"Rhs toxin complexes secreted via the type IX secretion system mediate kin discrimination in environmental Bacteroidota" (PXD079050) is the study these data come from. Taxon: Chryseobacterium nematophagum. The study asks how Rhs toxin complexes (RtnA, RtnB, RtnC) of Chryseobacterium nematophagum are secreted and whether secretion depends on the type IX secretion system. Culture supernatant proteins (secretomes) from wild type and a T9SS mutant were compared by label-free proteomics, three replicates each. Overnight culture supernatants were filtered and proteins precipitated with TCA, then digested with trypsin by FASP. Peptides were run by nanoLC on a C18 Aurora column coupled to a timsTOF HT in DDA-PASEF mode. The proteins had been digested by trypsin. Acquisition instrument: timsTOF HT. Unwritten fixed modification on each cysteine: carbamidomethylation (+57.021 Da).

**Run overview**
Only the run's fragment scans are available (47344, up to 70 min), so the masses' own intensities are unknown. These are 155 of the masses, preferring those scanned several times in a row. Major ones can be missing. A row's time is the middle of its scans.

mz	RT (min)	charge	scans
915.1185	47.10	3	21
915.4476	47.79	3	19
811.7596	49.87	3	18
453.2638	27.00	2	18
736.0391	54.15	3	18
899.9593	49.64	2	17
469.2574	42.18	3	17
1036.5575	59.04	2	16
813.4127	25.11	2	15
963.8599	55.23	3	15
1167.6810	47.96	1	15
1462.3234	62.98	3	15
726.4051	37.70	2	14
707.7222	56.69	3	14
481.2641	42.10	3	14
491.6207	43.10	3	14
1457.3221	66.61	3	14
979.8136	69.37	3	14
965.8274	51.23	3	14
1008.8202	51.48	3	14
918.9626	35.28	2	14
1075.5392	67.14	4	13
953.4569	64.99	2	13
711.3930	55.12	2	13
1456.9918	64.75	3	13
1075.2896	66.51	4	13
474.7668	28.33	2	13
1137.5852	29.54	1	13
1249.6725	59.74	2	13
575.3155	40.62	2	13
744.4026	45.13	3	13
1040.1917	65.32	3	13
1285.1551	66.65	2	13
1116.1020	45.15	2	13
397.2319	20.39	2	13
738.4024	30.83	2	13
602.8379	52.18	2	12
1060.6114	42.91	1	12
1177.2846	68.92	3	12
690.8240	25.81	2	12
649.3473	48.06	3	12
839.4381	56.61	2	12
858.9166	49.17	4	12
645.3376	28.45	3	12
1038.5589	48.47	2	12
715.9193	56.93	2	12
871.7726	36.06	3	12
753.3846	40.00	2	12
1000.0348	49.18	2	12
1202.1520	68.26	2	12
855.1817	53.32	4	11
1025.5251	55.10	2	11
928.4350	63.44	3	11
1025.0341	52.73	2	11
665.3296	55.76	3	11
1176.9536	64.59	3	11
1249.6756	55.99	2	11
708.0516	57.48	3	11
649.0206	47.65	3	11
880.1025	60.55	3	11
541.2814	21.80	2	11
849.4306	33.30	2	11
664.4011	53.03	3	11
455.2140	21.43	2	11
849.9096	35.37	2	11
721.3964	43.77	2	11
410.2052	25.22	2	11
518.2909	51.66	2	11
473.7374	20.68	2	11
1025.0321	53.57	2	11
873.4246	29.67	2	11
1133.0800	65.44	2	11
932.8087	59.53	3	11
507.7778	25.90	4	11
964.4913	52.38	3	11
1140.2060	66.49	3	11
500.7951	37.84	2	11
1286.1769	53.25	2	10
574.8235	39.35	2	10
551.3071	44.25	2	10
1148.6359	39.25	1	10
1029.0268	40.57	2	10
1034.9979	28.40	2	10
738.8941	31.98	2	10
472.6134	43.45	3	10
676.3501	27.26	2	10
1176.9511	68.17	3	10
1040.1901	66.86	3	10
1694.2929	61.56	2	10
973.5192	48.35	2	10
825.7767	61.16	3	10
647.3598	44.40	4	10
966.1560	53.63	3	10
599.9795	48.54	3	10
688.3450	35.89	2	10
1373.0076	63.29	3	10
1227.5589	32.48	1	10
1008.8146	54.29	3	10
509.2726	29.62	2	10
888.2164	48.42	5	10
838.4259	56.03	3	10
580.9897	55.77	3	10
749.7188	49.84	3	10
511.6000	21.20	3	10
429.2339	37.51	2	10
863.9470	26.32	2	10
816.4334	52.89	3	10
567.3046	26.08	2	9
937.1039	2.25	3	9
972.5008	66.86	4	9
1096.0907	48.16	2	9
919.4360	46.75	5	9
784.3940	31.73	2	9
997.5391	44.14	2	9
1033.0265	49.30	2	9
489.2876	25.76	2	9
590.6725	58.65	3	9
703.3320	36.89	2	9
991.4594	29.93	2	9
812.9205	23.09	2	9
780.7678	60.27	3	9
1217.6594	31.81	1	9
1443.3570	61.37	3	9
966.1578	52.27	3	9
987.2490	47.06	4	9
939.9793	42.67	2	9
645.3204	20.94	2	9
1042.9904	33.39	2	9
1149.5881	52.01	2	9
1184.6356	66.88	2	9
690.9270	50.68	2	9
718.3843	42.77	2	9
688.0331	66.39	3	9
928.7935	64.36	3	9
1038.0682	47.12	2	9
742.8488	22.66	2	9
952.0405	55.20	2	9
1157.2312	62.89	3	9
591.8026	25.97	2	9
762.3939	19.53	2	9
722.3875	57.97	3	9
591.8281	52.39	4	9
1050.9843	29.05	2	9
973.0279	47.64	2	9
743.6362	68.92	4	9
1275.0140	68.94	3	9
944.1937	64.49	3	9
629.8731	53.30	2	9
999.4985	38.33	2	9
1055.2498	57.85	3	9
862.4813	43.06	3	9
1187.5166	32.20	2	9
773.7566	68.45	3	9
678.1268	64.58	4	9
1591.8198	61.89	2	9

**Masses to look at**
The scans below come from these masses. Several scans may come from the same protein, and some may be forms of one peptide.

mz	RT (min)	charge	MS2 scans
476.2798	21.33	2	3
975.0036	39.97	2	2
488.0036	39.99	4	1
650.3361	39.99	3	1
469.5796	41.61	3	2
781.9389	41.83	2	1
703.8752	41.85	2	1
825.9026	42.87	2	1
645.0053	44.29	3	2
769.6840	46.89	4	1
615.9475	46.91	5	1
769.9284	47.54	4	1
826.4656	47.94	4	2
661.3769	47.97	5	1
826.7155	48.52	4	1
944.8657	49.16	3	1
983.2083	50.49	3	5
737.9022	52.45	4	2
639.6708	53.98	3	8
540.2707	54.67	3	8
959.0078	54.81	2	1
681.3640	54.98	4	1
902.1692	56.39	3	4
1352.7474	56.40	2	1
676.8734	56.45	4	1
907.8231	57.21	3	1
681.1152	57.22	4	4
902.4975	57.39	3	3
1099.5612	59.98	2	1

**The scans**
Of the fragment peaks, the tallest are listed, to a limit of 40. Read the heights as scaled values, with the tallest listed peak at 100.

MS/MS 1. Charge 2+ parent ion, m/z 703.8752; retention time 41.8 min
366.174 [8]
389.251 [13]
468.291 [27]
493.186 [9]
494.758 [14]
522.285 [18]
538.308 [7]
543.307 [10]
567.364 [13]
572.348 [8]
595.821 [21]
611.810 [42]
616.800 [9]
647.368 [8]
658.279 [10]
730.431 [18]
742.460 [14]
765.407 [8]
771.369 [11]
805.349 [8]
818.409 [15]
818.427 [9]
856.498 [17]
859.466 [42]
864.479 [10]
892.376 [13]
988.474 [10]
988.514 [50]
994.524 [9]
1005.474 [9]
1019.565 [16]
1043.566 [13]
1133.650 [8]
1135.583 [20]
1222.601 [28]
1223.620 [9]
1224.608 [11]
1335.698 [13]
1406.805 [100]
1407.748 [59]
Matches:
1. AISFEEYVHIAK, probability 0.99
Protein: Thioredoxin family protein (D1632_16630, A0A3M7L880)
Ion assignments: y4 (468.29); y5 (567.36); y6 (730.43); y7 (859.47); y8 (988.51); y8++ (494.76); y9 (1135.58); y10 (1222.60); y10++ (611.81); y11 (1335.70)

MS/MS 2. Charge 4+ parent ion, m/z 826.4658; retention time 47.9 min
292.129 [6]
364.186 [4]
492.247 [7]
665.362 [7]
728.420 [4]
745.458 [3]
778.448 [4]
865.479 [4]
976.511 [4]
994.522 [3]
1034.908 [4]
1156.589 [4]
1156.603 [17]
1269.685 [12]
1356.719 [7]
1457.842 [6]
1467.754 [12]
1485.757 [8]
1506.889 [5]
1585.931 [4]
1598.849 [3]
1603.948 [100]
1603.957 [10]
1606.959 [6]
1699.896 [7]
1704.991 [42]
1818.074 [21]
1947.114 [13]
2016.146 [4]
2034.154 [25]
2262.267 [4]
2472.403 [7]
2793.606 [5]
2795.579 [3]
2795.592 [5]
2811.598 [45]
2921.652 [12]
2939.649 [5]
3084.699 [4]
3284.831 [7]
Matches:
1. SIYQPNKPIDISELTPGTYILTIKDKNIK, probability 0.90
Protein: Aminopeptidase N (D1632_13225, A0A3M7L965)
Ion assignments: y6 (745.46); y13 (1506.89); y14 (1603.95); y15 (1704.99); y16 (1818.07); y17 (1947.11); y18 (2034.15); y20 (2262.27); y22 (2472.40); y25 (2811.60); y26 (2939.65); y27+++ (1034.91); b3 (364.19); b4 (492.25); b10 (1156.60); b11 (1269.69); b12 (1356.72); b13 (1485.76); b14 (1598.85); b15 (1699.90); y14-H2O (1585.93); y18-H2O (2016.15); y25-H2O (2793.61); y26-H2O (2921.65); y27-H2O (3084.70); b13-H2O (1467.75); int YQ (292.13); int PNKPID (665.36)

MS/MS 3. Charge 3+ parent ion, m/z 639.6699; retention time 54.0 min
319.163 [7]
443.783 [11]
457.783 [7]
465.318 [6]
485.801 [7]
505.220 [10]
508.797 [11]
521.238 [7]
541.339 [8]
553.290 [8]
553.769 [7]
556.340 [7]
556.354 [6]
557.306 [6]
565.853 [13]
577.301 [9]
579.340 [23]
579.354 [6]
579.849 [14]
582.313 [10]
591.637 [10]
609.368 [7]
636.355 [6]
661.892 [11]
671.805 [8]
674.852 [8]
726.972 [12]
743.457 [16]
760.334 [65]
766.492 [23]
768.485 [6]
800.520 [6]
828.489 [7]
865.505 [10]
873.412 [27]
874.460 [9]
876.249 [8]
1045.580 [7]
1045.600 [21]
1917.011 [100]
Matches:
1. GIKKPIEFMIYFMDGK, probability 0.90
Protein: Aminopeptidase N (D1632_13225, A0A3M7L965)
Ion assignments: y3 (319.16); y6 (760.33); y7 (873.41); b7 (766.49); b10++ (579.34); precursor (1917.01)

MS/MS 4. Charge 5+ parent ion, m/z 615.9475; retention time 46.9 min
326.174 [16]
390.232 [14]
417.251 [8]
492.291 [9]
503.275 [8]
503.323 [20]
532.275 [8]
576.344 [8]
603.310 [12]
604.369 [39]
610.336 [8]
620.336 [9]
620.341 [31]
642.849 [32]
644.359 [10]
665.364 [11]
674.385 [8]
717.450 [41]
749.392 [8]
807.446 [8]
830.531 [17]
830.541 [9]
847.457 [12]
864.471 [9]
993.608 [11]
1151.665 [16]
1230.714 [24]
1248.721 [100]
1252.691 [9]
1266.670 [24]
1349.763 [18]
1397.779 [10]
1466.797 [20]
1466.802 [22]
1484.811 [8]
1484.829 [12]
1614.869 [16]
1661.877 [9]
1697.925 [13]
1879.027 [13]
Matches:
1. KSIYQPNKPIDISELTPGTYILTIKDK, probability 0.99
Protein: Aminopeptidase N (D1632_13225, A0A3M7L965)
Ion assignments: y3 (390.23); y4 (503.32); y5 (604.37); y6 (717.45); y7 (830.53); y8 (993.61); y10 (1151.67); y10++ (576.34); y11 (1248.72); y12 (1349.76); b4 (492.29); b5 (620.34); b11++ (642.85); b12 (1397.78); b13 (1484.81); b14++ (807.45); b20+++ (749.39); y11-H2O (1230.71); y15-NH3 (1661.88); b5-NH3 (603.31); b11-H2O (1266.67); b13-H2O (1466.80); int PID (326.17); int PGTYI (532.28); int PNKPID (665.36)

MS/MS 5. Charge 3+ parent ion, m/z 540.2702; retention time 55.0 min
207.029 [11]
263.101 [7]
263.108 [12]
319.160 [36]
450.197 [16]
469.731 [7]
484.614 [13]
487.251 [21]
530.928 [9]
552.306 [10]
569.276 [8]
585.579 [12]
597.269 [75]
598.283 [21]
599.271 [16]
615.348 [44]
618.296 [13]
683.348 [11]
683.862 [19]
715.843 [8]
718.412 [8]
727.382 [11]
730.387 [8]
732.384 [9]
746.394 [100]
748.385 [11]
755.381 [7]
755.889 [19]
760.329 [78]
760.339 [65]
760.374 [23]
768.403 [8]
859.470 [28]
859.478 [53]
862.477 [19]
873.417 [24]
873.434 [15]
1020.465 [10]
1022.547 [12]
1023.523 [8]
Compared with scan 3, this peptide measures about 298.20 Da lighter. Shared peaks include that scan's y3, y6 and y7.
Matches:
1. KPIEFMIYFMDGK, probability 0.99
Protein: Aminopeptidase N (D1632_13225, A0A3M7L965)
Ion assignments: y3 (319.16); y4 (450.20); y5 (597.27); y6 (760.33); y7 (873.42); b5 (615.35); b6 (746.39); b7 (859.48); b8 (1022.55); int PIEF (487.25); int PIEFM (618.30)

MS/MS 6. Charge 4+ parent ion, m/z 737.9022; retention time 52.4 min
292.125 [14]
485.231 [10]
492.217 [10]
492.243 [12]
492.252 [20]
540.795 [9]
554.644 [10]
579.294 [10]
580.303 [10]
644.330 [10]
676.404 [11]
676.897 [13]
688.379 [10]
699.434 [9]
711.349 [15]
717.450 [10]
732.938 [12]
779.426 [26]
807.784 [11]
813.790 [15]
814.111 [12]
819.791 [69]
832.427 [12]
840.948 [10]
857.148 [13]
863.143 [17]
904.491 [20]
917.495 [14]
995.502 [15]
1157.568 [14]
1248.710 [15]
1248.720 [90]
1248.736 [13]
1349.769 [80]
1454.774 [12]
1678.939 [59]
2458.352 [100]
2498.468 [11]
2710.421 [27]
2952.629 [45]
Compared with scan 4, this peptide measures about 127.12 Da lighter. Shared peaks include that scan's y6, y11 and y12. Shifted by that mass, divided by the ion's charge: that scan's b11++ to 579.29 (b10++ here).
Matches:
1. SIYQPN[+0.9840]KPIDISELTPGTYILTIKDK, probability 0.80
2. SIYQ[+0.9840]PNKPIDISELTPGTYILTIKDK, probability 0.05
The doubt is over which residue is modified.
Protein: Aminopeptidase N (D1632_13225, A0A3M7L965)
Ion assignments under the best match: y6 (717.45); y11 (1248.72); y12 (1349.77); y15 (1678.94); y22+++ (819.79); b4 (492.24); b7 (832.43); b10 (1157.57); b10++ (579.29); y6-H2O (699.43)

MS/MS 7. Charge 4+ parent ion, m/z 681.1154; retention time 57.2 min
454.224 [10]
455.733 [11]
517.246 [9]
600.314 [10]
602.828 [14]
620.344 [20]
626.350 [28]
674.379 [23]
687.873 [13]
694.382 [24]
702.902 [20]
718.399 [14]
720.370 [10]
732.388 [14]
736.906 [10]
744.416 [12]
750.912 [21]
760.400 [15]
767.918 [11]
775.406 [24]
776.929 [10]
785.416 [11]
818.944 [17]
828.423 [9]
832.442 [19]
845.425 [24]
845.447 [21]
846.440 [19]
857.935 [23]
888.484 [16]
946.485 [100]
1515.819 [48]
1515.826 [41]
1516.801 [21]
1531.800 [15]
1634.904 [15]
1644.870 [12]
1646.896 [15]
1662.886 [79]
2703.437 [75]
Matches:
1. IFLRDDDKSLIAQFLTNGTESIPK, probability 0.90
Protein: Thioredoxin family protein (D1632_16630, A0A3M7L880)
Ion assignments: y6 (674.38); y8 (845.45); y9 (946.49); b6 (760.40); b12++ (694.38); b13 (1515.82); b14 (1662.89); b15++ (888.48); b16+++ (626.35); y8-NH3 (828.42); y14-H2O++ (750.91); b14-H2O (1644.87)

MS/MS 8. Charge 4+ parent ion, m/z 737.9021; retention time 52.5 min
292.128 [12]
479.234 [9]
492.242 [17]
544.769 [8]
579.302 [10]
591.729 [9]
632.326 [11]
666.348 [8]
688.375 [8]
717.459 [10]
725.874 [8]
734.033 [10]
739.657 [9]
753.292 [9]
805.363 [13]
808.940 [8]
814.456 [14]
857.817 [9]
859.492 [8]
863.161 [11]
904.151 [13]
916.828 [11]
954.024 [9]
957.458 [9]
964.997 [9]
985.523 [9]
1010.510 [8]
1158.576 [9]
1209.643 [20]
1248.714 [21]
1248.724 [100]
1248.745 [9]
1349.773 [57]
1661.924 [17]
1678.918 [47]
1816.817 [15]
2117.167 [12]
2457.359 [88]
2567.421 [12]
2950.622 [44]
Against scan 4, this peptide measures about 127.12 Da lighter. Recurring here: that scan's y6, y11 and y12. Shifted by that mass, divided by the ion's charge: that scan's b11++ to 579.30 (b10++ here).
Matches:
1. SIYQPN[+0.9840]KPIDISELTPGTYILTIKDK, probability 0.75
2. SIYQPNKPIDISELTPGTYILTIKDK selected as M+1, probability 0.05
Deamidation and a 13C precursor both add about 1 Da.
Protein: Aminopeptidase N (D1632_13225, A0A3M7L965), if the peptide is right
Ion assignments under the best match: y6 (717.46); y11 (1248.72); y12 (1349.77); y15 (1678.92); y17++ (954.02); y19 (2117.17); y22 (2457.36); y24+++ (916.83); b4 (492.24); b10++ (579.30); y15-NH3 (1661.92); y23-H2O (2567.42); int YQ (292.13); int PN[+0.9840]KPID (666.35)

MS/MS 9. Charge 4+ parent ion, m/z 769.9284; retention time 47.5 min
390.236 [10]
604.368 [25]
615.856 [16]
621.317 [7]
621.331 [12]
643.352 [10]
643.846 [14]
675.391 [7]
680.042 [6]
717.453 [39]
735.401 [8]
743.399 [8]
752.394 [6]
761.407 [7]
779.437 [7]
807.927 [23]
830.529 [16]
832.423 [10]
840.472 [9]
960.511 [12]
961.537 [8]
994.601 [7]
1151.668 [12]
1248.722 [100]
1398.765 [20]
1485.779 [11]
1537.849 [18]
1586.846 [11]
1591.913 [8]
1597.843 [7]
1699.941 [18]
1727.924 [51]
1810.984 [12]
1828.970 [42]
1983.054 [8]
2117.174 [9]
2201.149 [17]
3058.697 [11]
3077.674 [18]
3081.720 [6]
Relative to scan 4, the neutral mass is about 0.98 Da heavier. Recurring here: scan 4's y3, y5, y6, y7, y10 and y11. Moved by the same mass, divided by the ion's charge: that scan's b5 to 621.32, b11++ to 643.35, b12 to 1398.77, b13 to 1485.78, b14++ to 807.93.
Matches:
1. KSIYQ[+0.9840]PNKPIDISELTPGTYILTIKDK, probability 0.90
Protein: Aminopeptidase N (D1632_13225, A0A3M7L965)
Ion assignments: y3 (390.24); y5 (604.37); y6 (717.45); y7 (830.53); y10 (1151.67); y11 (1248.72); y12++ (675.39); y14 (1591.91); y19 (2117.17); b5 (621.32); b7 (832.42); b8 (960.51); b11++ (643.35); b12 (1398.77); b13 (1485.78); b13++ (743.40); b14++ (807.93); b15 (1727.92); b16 (1828.97); b18 (1983.05); y11-H2O++ (615.86); b16-H2O (1810.98)

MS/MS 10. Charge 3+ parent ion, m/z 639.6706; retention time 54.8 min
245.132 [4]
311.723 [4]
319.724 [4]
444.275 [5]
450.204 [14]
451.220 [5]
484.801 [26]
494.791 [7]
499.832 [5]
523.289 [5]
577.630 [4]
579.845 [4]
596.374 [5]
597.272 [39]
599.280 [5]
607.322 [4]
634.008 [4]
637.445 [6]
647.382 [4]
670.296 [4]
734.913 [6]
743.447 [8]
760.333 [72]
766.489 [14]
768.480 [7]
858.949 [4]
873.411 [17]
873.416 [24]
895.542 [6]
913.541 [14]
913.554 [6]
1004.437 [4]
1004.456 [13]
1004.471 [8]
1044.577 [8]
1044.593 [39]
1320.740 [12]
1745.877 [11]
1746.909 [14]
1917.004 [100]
Same precursor as scan 3. Recurring here: scan 3's b7, y6 and y7.
Matches:
1. GIKKPIEFMIYFMDGK, probability 0.99
Protein: Aminopeptidase N (D1632_13225, A0A3M7L965)
Ion assignments: y4 (450.20); y5 (597.27); y6 (760.33); y7 (873.42); y8 (1004.46); y14 (1746.91); b6 (637.45); b7 (766.49); b8 (913.55); b9 (1044.59); b11 (1320.74); b8-H2O (895.54); precursor-NH3+++ (634.01); precursor (1917.00); int MI (245.13)

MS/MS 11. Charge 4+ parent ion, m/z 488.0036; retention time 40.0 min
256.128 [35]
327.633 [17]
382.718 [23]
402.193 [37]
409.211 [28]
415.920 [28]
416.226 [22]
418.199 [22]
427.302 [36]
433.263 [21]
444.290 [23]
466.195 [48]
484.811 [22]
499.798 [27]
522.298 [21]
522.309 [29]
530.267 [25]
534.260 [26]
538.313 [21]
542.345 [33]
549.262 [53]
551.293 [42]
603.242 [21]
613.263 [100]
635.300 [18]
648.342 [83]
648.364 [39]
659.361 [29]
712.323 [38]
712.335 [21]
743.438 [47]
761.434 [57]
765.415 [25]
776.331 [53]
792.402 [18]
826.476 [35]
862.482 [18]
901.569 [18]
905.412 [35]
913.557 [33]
Matches:
1. GIKKPIEFM[+15.9949]IYFM[+15.9949]DGK, probability 0.90
Protein: Aminopeptidase N (D1632_13225, A0A3M7L965)
Ion assignments: y4 (466.20); y5 (613.26); y6 (776.33); b4 (427.30); b8 (913.56); y5-CH4SO (549.26)
Likely interfering peptide: LTLPTAGFR, charge 2, m/z 488.28; its peaks: y5 (551.29); y6 (648.34); y7 (761.43); y8 (862.48)

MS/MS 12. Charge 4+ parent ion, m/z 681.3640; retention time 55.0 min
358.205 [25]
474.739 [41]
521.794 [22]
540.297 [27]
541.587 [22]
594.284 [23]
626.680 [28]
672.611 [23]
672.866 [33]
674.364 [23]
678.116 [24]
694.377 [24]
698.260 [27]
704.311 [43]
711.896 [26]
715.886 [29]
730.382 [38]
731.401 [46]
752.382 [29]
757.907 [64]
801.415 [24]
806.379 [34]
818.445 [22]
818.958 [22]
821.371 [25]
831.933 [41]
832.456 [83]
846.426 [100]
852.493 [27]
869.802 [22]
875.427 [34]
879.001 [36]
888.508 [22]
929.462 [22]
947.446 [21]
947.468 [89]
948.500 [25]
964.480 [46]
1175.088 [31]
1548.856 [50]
Matches:
1. IFLRDN[+0.9840]DKSLIAQFLTN[+0.9840]GTESIPK, probability 0.75
Protein: a variant or close relative of Thioredoxin family protein (D1632_16630, A0A3M7L880), if the peptide is right
Ion assignments: y6 (674.36); y7 (731.40); y8 (846.43); y9 (947.47); y21++ (1175.09); b7 (875.43); b12++ (694.38); b14++ (831.93); y9-H2O (929.46)

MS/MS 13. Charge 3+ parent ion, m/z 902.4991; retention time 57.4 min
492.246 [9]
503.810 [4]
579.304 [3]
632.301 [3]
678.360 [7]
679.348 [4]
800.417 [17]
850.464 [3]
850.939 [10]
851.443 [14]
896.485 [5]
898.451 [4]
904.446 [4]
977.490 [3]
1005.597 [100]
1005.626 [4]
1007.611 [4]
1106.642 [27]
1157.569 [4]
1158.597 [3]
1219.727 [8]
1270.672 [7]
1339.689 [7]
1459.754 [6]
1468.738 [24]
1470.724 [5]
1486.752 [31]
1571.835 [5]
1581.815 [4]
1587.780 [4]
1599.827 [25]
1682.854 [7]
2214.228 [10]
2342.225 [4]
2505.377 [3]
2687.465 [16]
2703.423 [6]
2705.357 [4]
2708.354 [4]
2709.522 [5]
Matches:
1. SIYQPN[+0.9840]KPIDISELTPGTYILTIK, probability 0.80
Protein: Aminopeptidase N (D1632_13225, A0A3M7L965), if the peptide is right
Ion assignments: y9 (1005.60); y10 (1106.64); y11 (1219.73); y20 (2214.23); y22 (2505.38); b4 (492.25); b10 (1157.57); b10++ (579.30); b11 (1270.67); b12++ (679.35); b13 (1486.75); b14 (1599.83); b14++ (800.42); b15++ (850.94); b12-H2O (1339.69); b13-H2O (1468.74); b14-H2O (1581.82); b15-H2O (1682.85); a14 (1571.84); precursor-H2O+++ (896.49); b15++ isotope (851.44)

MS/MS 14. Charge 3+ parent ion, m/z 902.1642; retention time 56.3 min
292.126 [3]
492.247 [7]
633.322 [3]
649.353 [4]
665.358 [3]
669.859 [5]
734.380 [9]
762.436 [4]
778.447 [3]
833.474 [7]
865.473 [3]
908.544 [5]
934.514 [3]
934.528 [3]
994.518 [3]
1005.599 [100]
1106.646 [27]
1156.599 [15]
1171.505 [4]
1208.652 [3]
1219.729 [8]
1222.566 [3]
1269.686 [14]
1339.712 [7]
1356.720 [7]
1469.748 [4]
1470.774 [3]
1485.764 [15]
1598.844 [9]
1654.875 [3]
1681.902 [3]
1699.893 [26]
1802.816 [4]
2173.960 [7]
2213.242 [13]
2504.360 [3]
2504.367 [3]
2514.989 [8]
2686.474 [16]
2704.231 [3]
Compared with scan 2, the neutral mass is about 598.36 Da lighter. Shared peaks include that scan's b4, b10, b11, b12, b13, b14 and b15. Shifted by that mass: scan 2's y13 to 908.54 (y8 here), y14 to 1005.60 (y9 here), y15 to 1106.65 (y10 here), y16 to 1219.73 (y11 here), y25 to 2213.24 (y20 here).
Matches:
1. SIYQPNKPIDISELTPGTYILTIK, probability 0.90
Protein: Aminopeptidase N (D1632_13225, A0A3M7L965)
Ion assignments: y8 (908.54); y9 (1005.60); y10 (1106.65); y11 (1219.73); y20 (2213.24); y22 (2504.37); b4 (492.25); b10 (1156.60); b11 (1269.69); b12 (1356.72); b13 (1485.76); b14 (1598.84); b15 (1699.89); b12-H2O++ (669.86); b13-H2O++ (734.38); int PNKPID (665.36)

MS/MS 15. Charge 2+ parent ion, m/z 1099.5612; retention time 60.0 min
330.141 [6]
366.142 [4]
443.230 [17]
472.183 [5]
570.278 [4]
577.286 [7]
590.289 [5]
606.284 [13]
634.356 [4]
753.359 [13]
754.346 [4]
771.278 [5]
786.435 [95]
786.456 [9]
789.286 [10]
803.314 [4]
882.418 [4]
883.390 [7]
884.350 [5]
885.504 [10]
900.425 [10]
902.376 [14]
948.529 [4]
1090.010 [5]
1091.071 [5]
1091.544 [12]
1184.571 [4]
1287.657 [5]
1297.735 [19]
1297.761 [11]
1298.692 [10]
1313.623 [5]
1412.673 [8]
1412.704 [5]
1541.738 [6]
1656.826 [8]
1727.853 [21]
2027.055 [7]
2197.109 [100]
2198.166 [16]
Matches:
1. SQNIYFFGNIEVPLSDNLK, probability 0.90
Protein: TonB-dependent receptor (D1631_03915, A0A3M7TG01)
Ion assignments: y7 (786.44); y8 (885.50); y12 (1298.69); b3 (330.14); b4 (443.23); b5 (606.28); b6 (753.36); b7 (900.43); b10 (1184.57); b11 (1313.62); b12 (1412.67); b7-H2O (882.42); b7-NH3 (883.39)

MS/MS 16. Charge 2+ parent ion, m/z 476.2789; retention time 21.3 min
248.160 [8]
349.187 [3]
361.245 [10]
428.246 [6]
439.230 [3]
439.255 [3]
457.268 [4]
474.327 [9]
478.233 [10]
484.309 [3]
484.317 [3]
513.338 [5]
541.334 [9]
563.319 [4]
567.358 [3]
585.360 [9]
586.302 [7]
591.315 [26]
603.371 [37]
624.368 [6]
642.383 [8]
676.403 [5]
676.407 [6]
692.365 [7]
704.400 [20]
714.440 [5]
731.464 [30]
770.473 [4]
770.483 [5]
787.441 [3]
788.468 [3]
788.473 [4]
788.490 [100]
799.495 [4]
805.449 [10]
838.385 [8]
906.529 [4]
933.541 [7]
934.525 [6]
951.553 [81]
Matches:
1. YGKELLTK, probability 0.99
Protein: Thioredoxin family protein (D1632_16630, A0A3M7L880)
Ion assignments: y2 (248.16); y3 (361.25); y4 (474.33); y5 (603.37); y6 (731.46); y7 (788.49); b3 (349.19); b4 (478.23); b5 (591.32); b6 (704.40); b7 (805.45); y5-H2O (585.36); y6-NH3 (714.44); y7-H2O (770.47); b7-H2O (787.44); a5 (563.32); a6 (676.40); precursor (951.55); int ELLT (457.27)

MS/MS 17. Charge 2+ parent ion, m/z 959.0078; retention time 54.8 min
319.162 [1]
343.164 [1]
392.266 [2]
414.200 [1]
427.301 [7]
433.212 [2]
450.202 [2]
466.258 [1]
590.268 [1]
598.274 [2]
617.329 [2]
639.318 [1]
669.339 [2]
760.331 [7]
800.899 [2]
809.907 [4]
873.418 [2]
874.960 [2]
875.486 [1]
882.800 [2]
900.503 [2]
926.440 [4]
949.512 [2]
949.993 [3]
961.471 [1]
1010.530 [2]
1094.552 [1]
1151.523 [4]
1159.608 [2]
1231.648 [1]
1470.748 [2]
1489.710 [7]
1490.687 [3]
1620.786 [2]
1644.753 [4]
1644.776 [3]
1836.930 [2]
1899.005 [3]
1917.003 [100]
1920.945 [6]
Same neutral mass as scan 10, at another charge and at about the same time. The peaks in common include that scan's y4, y6 and y7.
Matches:
1. GIKKPIEFMIYFMDGK, probability 0.90
Protein: Aminopeptidase N (D1632_13225, A0A3M7L965)
Ion assignments: y3 (319.16); y4 (450.20); y6 (760.33); y7 (873.42); y9 (1151.52); y12 (1490.69); y13++ (809.91); b4 (427.30); y13-H2O++ (800.90); precursor-H2O++ (949.99); precursor (1917.00)

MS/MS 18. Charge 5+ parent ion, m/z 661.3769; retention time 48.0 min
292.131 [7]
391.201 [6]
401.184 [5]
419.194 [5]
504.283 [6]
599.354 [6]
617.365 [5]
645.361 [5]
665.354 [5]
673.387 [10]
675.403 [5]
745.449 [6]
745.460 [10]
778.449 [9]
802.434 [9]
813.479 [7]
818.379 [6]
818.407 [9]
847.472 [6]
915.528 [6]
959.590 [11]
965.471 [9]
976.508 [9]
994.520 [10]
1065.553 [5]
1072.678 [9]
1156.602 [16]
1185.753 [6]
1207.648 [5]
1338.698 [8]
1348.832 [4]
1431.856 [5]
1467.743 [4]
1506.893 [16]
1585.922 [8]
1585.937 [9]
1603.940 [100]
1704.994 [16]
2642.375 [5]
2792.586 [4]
Same neutral mass as scan 2, in a different charge state and at about the same time. Recurring here: that scan's b10, y6, y13, y14 and y15.
Matches:
1. SIYQPNKPIDISELTPGTYILTIKDKNIK, probability 0.90
Protein: Aminopeptidase N (D1632_13225, A0A3M7L965)
Ion assignments: y5 (617.37); y6 (745.46); y8 (959.59); y9 (1072.68); y10 (1185.75); y11 (1348.83); y13 (1506.89); y14 (1603.94); y15 (1704.99); b10 (1156.60); y5-H2O (599.35); y12-H2O (1431.86); y14-H2O (1585.94); b12-H2O (1338.70); b13-H2O (1467.74); int YQ (292.13); int PGTY (419.19); int PGTYIL (645.36)

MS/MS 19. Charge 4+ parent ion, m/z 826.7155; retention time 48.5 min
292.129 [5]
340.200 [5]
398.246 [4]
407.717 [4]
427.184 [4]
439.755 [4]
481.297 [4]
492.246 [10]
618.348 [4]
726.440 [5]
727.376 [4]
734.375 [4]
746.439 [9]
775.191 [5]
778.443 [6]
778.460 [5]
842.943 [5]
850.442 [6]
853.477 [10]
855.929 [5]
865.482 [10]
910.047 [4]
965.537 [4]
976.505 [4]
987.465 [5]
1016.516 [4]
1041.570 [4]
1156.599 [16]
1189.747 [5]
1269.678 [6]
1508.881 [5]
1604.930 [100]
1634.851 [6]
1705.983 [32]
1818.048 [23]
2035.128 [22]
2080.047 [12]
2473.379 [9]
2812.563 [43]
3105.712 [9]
Relative to scan 18, the neutral mass is about 0.98 Da heavier. Shared peaks include that scan's b10. Shifted by that mass: scan 18's y5 to 618.35, y6 to 746.44, y14 to 1604.93, y15 to 1705.98.
Matches:
1. SIYQPNKPIDISELTPGTYILTIKDKN[+0.9840]IK, probability 0.80
Protein: Aminopeptidase N (D1632_13225, A0A3M7L965), if the peptide is right
Ion assignments: y5 (618.35); y6 (746.44); y14 (1604.93); y15 (1705.98); y15++ (853.48); y18 (2035.13); y22 (2473.38); y25 (2812.56); b4 (492.25); b9 (1041.57); b10 (1156.60); b11 (1269.68); b15++ (850.44); y17-H2O++ (965.54); b13-H2O++ (734.38); int YQ (292.13); int PNK (340.20)

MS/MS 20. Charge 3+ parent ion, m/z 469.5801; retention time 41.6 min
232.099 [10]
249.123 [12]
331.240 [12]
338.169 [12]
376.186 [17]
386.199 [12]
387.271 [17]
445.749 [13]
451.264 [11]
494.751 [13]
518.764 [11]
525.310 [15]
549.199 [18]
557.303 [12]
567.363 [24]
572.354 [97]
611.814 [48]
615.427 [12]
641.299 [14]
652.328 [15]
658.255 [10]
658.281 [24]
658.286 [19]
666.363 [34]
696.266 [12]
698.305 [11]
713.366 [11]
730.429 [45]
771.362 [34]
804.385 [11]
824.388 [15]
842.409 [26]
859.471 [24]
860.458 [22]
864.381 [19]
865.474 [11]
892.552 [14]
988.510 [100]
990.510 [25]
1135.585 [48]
The same neutral mass as scan 1, at another charge and at about the same time. The peaks in common include that scan's y5, y6, y7, y8, y9 and y10++.
Matches:
1. AISFEEYVHIAK, probability 0.99
Protein: Thioredoxin family protein (D1632_16630, A0A3M7L880)
Ion assignments: y3 (331.24); y5 (567.36); y6 (730.43); y7 (859.47); y8 (988.51); y9 (1135.59); y10++ (611.81); y4-NH3 (451.26)

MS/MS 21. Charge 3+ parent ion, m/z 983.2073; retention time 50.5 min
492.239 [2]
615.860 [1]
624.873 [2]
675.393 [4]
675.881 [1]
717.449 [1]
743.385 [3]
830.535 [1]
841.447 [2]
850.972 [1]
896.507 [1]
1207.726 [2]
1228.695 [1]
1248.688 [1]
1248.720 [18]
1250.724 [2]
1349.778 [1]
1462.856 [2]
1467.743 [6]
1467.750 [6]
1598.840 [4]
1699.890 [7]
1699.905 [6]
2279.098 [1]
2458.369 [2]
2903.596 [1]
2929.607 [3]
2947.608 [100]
Against scan 4, this peptide measures about 128.10 Da lighter. The peaks in common include scan 4's y6, y7, y11 and y12. Moved by the same mass, divided by the ion's charge: that scan's b5 to 492.24 (b4 here), b14++ to 743.39 (b13++ here).
Matches:
1. SIYQPNKPIDISELTPGTYILTIKDK, probability 0.90
Protein: Aminopeptidase N (D1632_13225, A0A3M7L965)
Ion assignments: y6 (717.45); y7 (830.54); y11 (1248.72); y11++ (624.87); y12 (1349.78); y12++ (675.39); y13 (1462.86); y16++ (896.51); y22++ (1228.70); b4 (492.24); b13++ (743.39); b14 (1598.84); b15 (1699.89); y11-H2O++ (615.86); b13-H2O (1467.75); b15-H2O++ (841.45); precursor (2947.61)

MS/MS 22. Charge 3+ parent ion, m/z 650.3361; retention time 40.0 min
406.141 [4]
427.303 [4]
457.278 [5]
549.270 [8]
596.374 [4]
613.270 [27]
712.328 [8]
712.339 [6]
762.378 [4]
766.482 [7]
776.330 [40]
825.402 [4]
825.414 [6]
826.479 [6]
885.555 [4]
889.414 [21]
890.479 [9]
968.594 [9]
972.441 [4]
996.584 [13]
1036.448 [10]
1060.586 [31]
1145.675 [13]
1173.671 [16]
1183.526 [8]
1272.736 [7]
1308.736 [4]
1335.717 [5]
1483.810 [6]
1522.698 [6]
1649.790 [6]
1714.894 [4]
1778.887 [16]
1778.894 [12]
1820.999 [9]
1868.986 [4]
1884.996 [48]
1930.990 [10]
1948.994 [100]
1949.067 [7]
Same neutral mass as scan 11, at another charge and at about the same time. Recurring here: scan 11's b4, y5 and y6.
Matches:
1. GIKKPIEFM[+15.9949]IYFM[+15.9949]DGK, probability 0.99
Protein: Aminopeptidase N (D1632_13225, A0A3M7L965)
Ion assignments: y5 (613.27); y6 (776.33); y7 (889.41); y8 (1036.45); y9 (1183.53); y12 (1522.70); y14 (1778.89); b4 (427.30); b7 (766.48); b8++ (457.28); b9 (1060.59); b10 (1173.67); b12 (1483.81); y5-CH4SO (549.27); y6-CH4SO (712.33); y7-CH4SO (825.41); y14-CH4SO (1714.89); b9-CH4SO (996.58); b11-CH4SO (1272.74); a10 (1145.68); precursor (1948.99)

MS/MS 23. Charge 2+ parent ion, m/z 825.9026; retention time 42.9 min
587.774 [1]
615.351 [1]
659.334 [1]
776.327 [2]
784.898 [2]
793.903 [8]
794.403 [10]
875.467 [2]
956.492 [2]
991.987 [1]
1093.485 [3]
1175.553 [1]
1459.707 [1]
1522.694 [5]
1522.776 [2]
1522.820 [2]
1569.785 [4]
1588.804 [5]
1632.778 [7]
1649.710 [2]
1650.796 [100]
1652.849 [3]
Compared with scan 22, the neutral mass is about 298.20 Da lighter. The peaks in common include scan 22's y6 and y12. Shifted by that mass: that scan's b10 to 875.47 (b7 here).
Matches:
1. KPIEFM[+15.9949]IYFM[+15.9949]DGK, probability 0.90
Protein: Aminopeptidase N (D1632_13225, A0A3M7L965)
Ion assignments: y6 (776.33); y12 (1522.69); b5 (615.35); b7 (875.47); precursor-CH4SO++ (793.90); precursor (1650.80); precursor-CH4SO++ isotope (794.40)

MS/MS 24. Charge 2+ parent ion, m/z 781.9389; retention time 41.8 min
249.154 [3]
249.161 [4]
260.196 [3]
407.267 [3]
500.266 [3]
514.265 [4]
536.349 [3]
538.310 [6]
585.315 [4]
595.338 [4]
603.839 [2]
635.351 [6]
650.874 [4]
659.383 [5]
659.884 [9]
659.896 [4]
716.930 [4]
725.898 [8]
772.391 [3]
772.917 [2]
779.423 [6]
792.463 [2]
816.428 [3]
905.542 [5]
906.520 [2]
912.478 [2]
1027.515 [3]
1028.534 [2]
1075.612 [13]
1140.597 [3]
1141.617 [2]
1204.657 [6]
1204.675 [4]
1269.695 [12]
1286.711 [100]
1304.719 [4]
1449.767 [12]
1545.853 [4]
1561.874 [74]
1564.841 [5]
Matches:
1. LYPNPAKNELYLK, probability 0.99
Protein: Aminopeptidase N (D1632_13225, A0A3M7L965)
Ion assignments: y2 (260.20); y4 (536.35); y6 (779.42); y9 (1075.61); y9++ (538.31); y10++ (595.34); y11 (1286.71); y12 (1449.77); b9 (1027.52); b9++ (514.27); b10 (1140.60); y11-NH3 (1269.70); y11-NH3++ (635.35); a2 (249.16); precursor-H2O++ (772.92)

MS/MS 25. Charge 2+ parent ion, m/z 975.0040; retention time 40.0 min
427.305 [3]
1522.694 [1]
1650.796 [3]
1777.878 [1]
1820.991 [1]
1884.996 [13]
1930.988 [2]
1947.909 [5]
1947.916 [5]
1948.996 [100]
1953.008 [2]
Matches:
1. GIKKPIEFM[+15.9949]IYFM[+15.9949]DGK, probability 0.60
Protein: Aminopeptidase N (D1632_13225, A0A3M7L965), if the peptide is right
Ion assignments: y12 (1522.69); y13 (1650.80); b4 (427.31); precursor (1949.00)

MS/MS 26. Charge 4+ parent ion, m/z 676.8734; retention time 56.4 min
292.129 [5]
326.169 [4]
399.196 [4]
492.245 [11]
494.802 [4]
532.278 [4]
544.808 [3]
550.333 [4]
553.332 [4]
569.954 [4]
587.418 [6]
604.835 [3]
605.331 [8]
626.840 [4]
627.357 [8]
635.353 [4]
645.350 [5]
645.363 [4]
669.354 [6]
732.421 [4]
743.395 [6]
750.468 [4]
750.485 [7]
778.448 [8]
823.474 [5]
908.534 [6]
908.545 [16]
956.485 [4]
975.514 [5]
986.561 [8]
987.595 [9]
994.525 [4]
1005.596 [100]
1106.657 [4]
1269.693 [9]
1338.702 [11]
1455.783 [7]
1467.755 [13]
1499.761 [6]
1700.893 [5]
The same neutral mass as scan 14, in a different charge state and at about the same time. Recurring here: scan 14's b4, b11, y8, y9 and y10.
Matches:
1. SIYQPNKPIDISELTPGTYILTIK, probability 0.90
Protein: Aminopeptidase N (D1632_13225, A0A3M7L965)
Ion assignments: y5 (587.42); y6 (750.47); y8 (908.55); y9 (1005.60); y10 (1106.66); b4 (492.25); b11 (1269.69); b11++ (635.35); b13++ (743.40); y9-H2O (987.60); y9-NH3++ (494.80); y15-H2O++ (823.47); b11-NH3++ (626.84); b12-H2O (1338.70); b13-H2O (1467.76); int YQ (292.13); int PGTYI (532.28); int PGTYIL (645.36)

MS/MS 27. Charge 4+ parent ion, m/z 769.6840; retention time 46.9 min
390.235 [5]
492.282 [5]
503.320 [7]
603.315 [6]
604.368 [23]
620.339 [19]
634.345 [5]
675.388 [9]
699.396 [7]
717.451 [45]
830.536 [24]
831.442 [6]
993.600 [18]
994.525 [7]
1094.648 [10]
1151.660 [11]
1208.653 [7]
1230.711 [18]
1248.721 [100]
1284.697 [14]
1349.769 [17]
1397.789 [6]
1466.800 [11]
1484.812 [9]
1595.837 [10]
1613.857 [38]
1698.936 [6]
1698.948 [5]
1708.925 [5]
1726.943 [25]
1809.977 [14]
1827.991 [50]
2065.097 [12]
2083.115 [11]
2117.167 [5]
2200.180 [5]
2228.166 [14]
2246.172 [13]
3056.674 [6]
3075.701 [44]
Same neutral mass as scan 4, at another charge and at about the same time. Shared peaks include scan 4's y4, y5, y6, y7, y8, y10, y11 and y12.
Matches:
1. KSIYQPNKPIDISELTPGTYILTIKDK, probability 0.99
Protein: Aminopeptidase N (D1632_13225, A0A3M7L965)
Ion assignments: y3 (390.24); y4 (503.32); y5 (604.37); y6 (717.45); y7 (830.54); y8 (993.60); y9 (1094.65); y10 (1151.66); y11 (1248.72); y12 (1349.77); y12++ (675.39); y19 (2117.17); b4 (492.28); b5 (620.34); b7 (831.44); b11 (1284.70); b12 (1397.79); b12++ (699.40); b13 (1484.81); b14 (1613.86); b15 (1726.94); b16 (1827.99); b19 (2083.12); b20 (2246.17); y11-H2O (1230.71); b5-NH3 (603.32); b11-NH3++ (634.35); b13-H2O (1466.80); b14-H2O (1595.84); b15-H2O (1708.93); b16-H2O (1809.98); b19-H2O (2065.10); b20-H2O (2228.17); a15 (1698.95); precursor (3075.70)

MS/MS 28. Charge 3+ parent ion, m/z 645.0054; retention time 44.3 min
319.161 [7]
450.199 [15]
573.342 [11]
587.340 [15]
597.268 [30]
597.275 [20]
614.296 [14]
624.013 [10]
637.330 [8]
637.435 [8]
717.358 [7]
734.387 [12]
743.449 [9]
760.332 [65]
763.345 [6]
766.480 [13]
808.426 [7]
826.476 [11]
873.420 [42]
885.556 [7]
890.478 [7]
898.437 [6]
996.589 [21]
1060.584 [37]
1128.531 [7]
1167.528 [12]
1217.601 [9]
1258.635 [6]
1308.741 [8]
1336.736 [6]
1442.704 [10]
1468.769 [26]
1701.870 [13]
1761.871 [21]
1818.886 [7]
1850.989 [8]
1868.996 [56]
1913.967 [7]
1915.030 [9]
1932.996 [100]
Relative to scan 11, this peptide measures about 15.99 Da lighter. Shifted by that mass: scan 11's y4 to 450.20, y5 to 597.27, y6 to 760.33.
Matches:
1. GIKKPIEFM[+15.9949]IYFMDGK, probability 0.90
Protein: Aminopeptidase N (D1632_13225, A0A3M7L965)
Ion assignments: y3 (319.16); y4 (450.20); y5 (597.27); y6 (760.33); y7 (873.42); y9 (1167.53); b6 (637.44); b7 (766.48); b9 (1060.58); b10++ (587.34); b11 (1336.74); y12-CH4SO (1442.70); b9-CH4SO (996.59); a11 (1308.74); precursor (1933.00)

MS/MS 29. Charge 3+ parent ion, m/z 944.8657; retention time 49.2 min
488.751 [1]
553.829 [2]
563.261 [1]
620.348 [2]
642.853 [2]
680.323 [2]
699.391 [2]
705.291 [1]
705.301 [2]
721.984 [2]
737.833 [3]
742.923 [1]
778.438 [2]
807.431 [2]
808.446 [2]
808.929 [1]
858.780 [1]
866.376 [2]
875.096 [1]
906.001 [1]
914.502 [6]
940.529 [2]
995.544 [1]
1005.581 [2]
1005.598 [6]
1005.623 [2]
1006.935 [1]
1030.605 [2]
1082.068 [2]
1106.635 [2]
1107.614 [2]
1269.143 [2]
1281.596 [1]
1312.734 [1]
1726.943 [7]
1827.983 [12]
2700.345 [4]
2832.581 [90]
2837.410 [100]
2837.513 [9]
Relative to scan 14, this peptide measures about 128.10 Da heavier. Shared peaks include scan 14's y9 and y10. Shifted by that mass: that scan's b4 to 620.35 (b5 here), b14 to 1726.94 (b15 here), b15 to 1827.98 (b16 here).
Matches:
1. KSIYQPNKPIDISELTPGTYILTIK, probability 0.90
Protein: Aminopeptidase N (D1632_13225, A0A3M7L965)
Ion assignments: y9 (1005.60); y10 (1106.64); y10++ (553.83); b5 (620.35); b11++ (642.85); b12++ (699.39); b13++ (742.92); b14++ (807.43); b15 (1726.94); b16 (1827.98); b16++ (914.50); b16-NH3++ (906.00); precursor (2832.58)

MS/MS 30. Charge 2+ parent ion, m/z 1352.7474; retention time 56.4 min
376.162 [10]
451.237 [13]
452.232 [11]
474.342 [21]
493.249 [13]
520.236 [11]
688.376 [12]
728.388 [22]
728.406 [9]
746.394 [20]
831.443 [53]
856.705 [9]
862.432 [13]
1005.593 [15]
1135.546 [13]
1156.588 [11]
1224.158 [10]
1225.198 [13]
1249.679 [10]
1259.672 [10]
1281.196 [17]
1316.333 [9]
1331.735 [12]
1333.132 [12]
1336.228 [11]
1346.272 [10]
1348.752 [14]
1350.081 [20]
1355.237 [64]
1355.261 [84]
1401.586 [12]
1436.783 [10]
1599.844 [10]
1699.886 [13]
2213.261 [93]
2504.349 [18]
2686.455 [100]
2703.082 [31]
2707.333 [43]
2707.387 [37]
The same neutral mass as scan 14, at another charge and at about the same time. Shared peaks include scan 14's b10, b15, y9, y20 and y22.
Matches:
1. SIYQPNKPIDISELTPGTYILTIK, probability 0.90
Protein: Aminopeptidase N (D1632_13225, A0A3M7L965)
Ion assignments: y9 (1005.59); y12 (1348.75); y20 (2213.26); y22 (2504.35); b7 (831.44); b10 (1156.59); b15 (1699.89); y12-NH3 (1331.74)

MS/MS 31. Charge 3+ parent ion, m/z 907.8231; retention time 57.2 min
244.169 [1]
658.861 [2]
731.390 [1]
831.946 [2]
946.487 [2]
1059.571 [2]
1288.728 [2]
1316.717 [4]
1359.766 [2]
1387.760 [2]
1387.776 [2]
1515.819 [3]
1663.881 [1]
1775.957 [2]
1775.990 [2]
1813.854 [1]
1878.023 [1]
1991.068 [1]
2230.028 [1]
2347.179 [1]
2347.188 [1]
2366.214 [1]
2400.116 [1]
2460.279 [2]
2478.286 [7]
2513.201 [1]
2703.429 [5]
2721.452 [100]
Matches:
1. IFLRDDDKSLIAQFLTNGTESIPK, probability 0.90
Protein: Thioredoxin family protein (D1632_16630, A0A3M7L880)
Ion assignments: y2 (244.17); y7 (731.39); y9 (946.49); y10 (1059.57); b11 (1316.72); b11++ (658.86); b12 (1387.76); b13 (1515.82); b14++ (831.95); b15 (1775.96); b17 (1991.07); b22 (2478.29); b21-H2O (2347.19); b22-H2O (2460.28); a11 (1288.73); a12 (1359.77); precursor (2721.45)

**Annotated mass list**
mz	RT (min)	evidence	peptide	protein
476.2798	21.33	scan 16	YGKELLTK	Thioredoxin family protein (A0A3M7L880)
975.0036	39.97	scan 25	GIKKPIEFM[+15.9949]IYFM[+15.9949]DGK (uncertain)	Aminopeptidase N (A0A3M7L965), if the peptide is right
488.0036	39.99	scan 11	GIKKPIEFM[+15.9949]IYFM[+15.9949]DGK	Aminopeptidase N (A0A3M7L965)
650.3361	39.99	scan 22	GIKKPIEFM[+15.9949]IYFM[+15.9949]DGK	Aminopeptidase N (A0A3M7L965)
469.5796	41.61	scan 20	AISFEEYVHIAK	Thioredoxin family protein (A0A3M7L880)
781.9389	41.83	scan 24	LYPNPAKNELYLK	Aminopeptidase N (A0A3M7L965)
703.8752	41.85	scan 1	AISFEEYVHIAK	Thioredoxin family protein (A0A3M7L880)
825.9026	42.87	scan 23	KPIEFM[+15.9949]IYFM[+15.9949]DGK	Aminopeptidase N (A0A3M7L965)
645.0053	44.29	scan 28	GIKKPIEFM[+15.9949]IYFMDGK	Aminopeptidase N (A0A3M7L965)
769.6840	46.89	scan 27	KSIYQPNKPIDISELTPGTYILTIKDK	Aminopeptidase N (A0A3M7L965)
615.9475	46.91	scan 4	KSIYQPNKPIDISELTPGTYILTIKDK	Aminopeptidase N (A0A3M7L965)
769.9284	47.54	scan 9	KSIYQ[+0.9840]PNKPIDISELTPGTYILTIKDK	Aminopeptidase N (A0A3M7L965)
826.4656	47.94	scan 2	SIYQPNKPIDISELTPGTYILTIKDKNIK	Aminopeptidase N (A0A3M7L965)
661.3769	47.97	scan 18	SIYQPNKPIDISELTPGTYILTIKDKNIK	Aminopeptidase N (A0A3M7L965)
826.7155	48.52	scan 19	SIYQPNKPIDISELTPGTYILTIKDKN[+0.9840]IK (uncertain)	Aminopeptidase N (A0A3M7L965), if the peptide is right
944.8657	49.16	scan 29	KSIYQPNKPIDISELTPGTYILTIK	Aminopeptidase N (A0A3M7L965)
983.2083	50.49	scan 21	SIYQPNKPIDISELTPGTYILTIKDK	Aminopeptidase N (A0A3M7L965)
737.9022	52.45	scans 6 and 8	SIYQPN[+0.9840]KPIDISELTPGTYILTIKDK (site uncertain)	Aminopeptidase N (A0A3M7L965)
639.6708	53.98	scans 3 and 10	GIKKPIEFMIYFMDGK	Aminopeptidase N (A0A3M7L965)
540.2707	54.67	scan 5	KPIEFMIYFMDGK	Aminopeptidase N (A0A3M7L965)
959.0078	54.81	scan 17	GIKKPIEFMIYFMDGK	Aminopeptidase N (A0A3M7L965)
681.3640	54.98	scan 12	IFLRDN[+0.9840]DKSLIAQFLTN[+0.9840]GTESIPK (uncertain)	a variant or close relative of Thioredoxin family protein (A0A3M7L880), if the peptide is right
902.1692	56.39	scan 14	SIYQPNKPIDISELTPGTYILTIK	Aminopeptidase N (A0A3M7L965)
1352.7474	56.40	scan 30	SIYQPNKPIDISELTPGTYILTIK	Aminopeptidase N (A0A3M7L965)
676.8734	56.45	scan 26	SIYQPNKPIDISELTPGTYILTIK	Aminopeptidase N (A0A3M7L965)
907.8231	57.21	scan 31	IFLRDDDKSLIAQFLTNGTESIPK	Thioredoxin family protein (A0A3M7L880)
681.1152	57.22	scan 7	IFLRDDDKSLIAQFLTNGTESIPK	Thioredoxin family protein (A0A3M7L880)
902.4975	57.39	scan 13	SIYQPN[+0.9840]KPIDISELTPGTYILTIK (uncertain)	Aminopeptidase N (A0A3M7L965), if the peptide is right
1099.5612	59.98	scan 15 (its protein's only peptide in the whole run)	SQNIYFFGNIEVPLSDNLK	TonB-dependent receptor (A0A3M7TG01) (rests on one peptide)

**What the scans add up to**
- Scans 1, 7, 16, 20 and 31: 3 peptides of Thioredoxin family protein (D1632_16630, A0A3M7L880). These scans cover residues 8-19, 100-123 and 143-150 of its 187 residues. Scan 12 may belong here too.
- Scans 2, 3, 4, 5, 6, 9, 10, 11, 14, 17, 18, 21, 22, 23, 24, 26, 27, 28, 29 and 30: 8 peptides of Aminopeptidase N (D1632_13225, A0A3M7L965). These scans cover residues 576-604 and 608-637 of its 641 residues. Scans 8, 13, 19 and 25 may belong here too.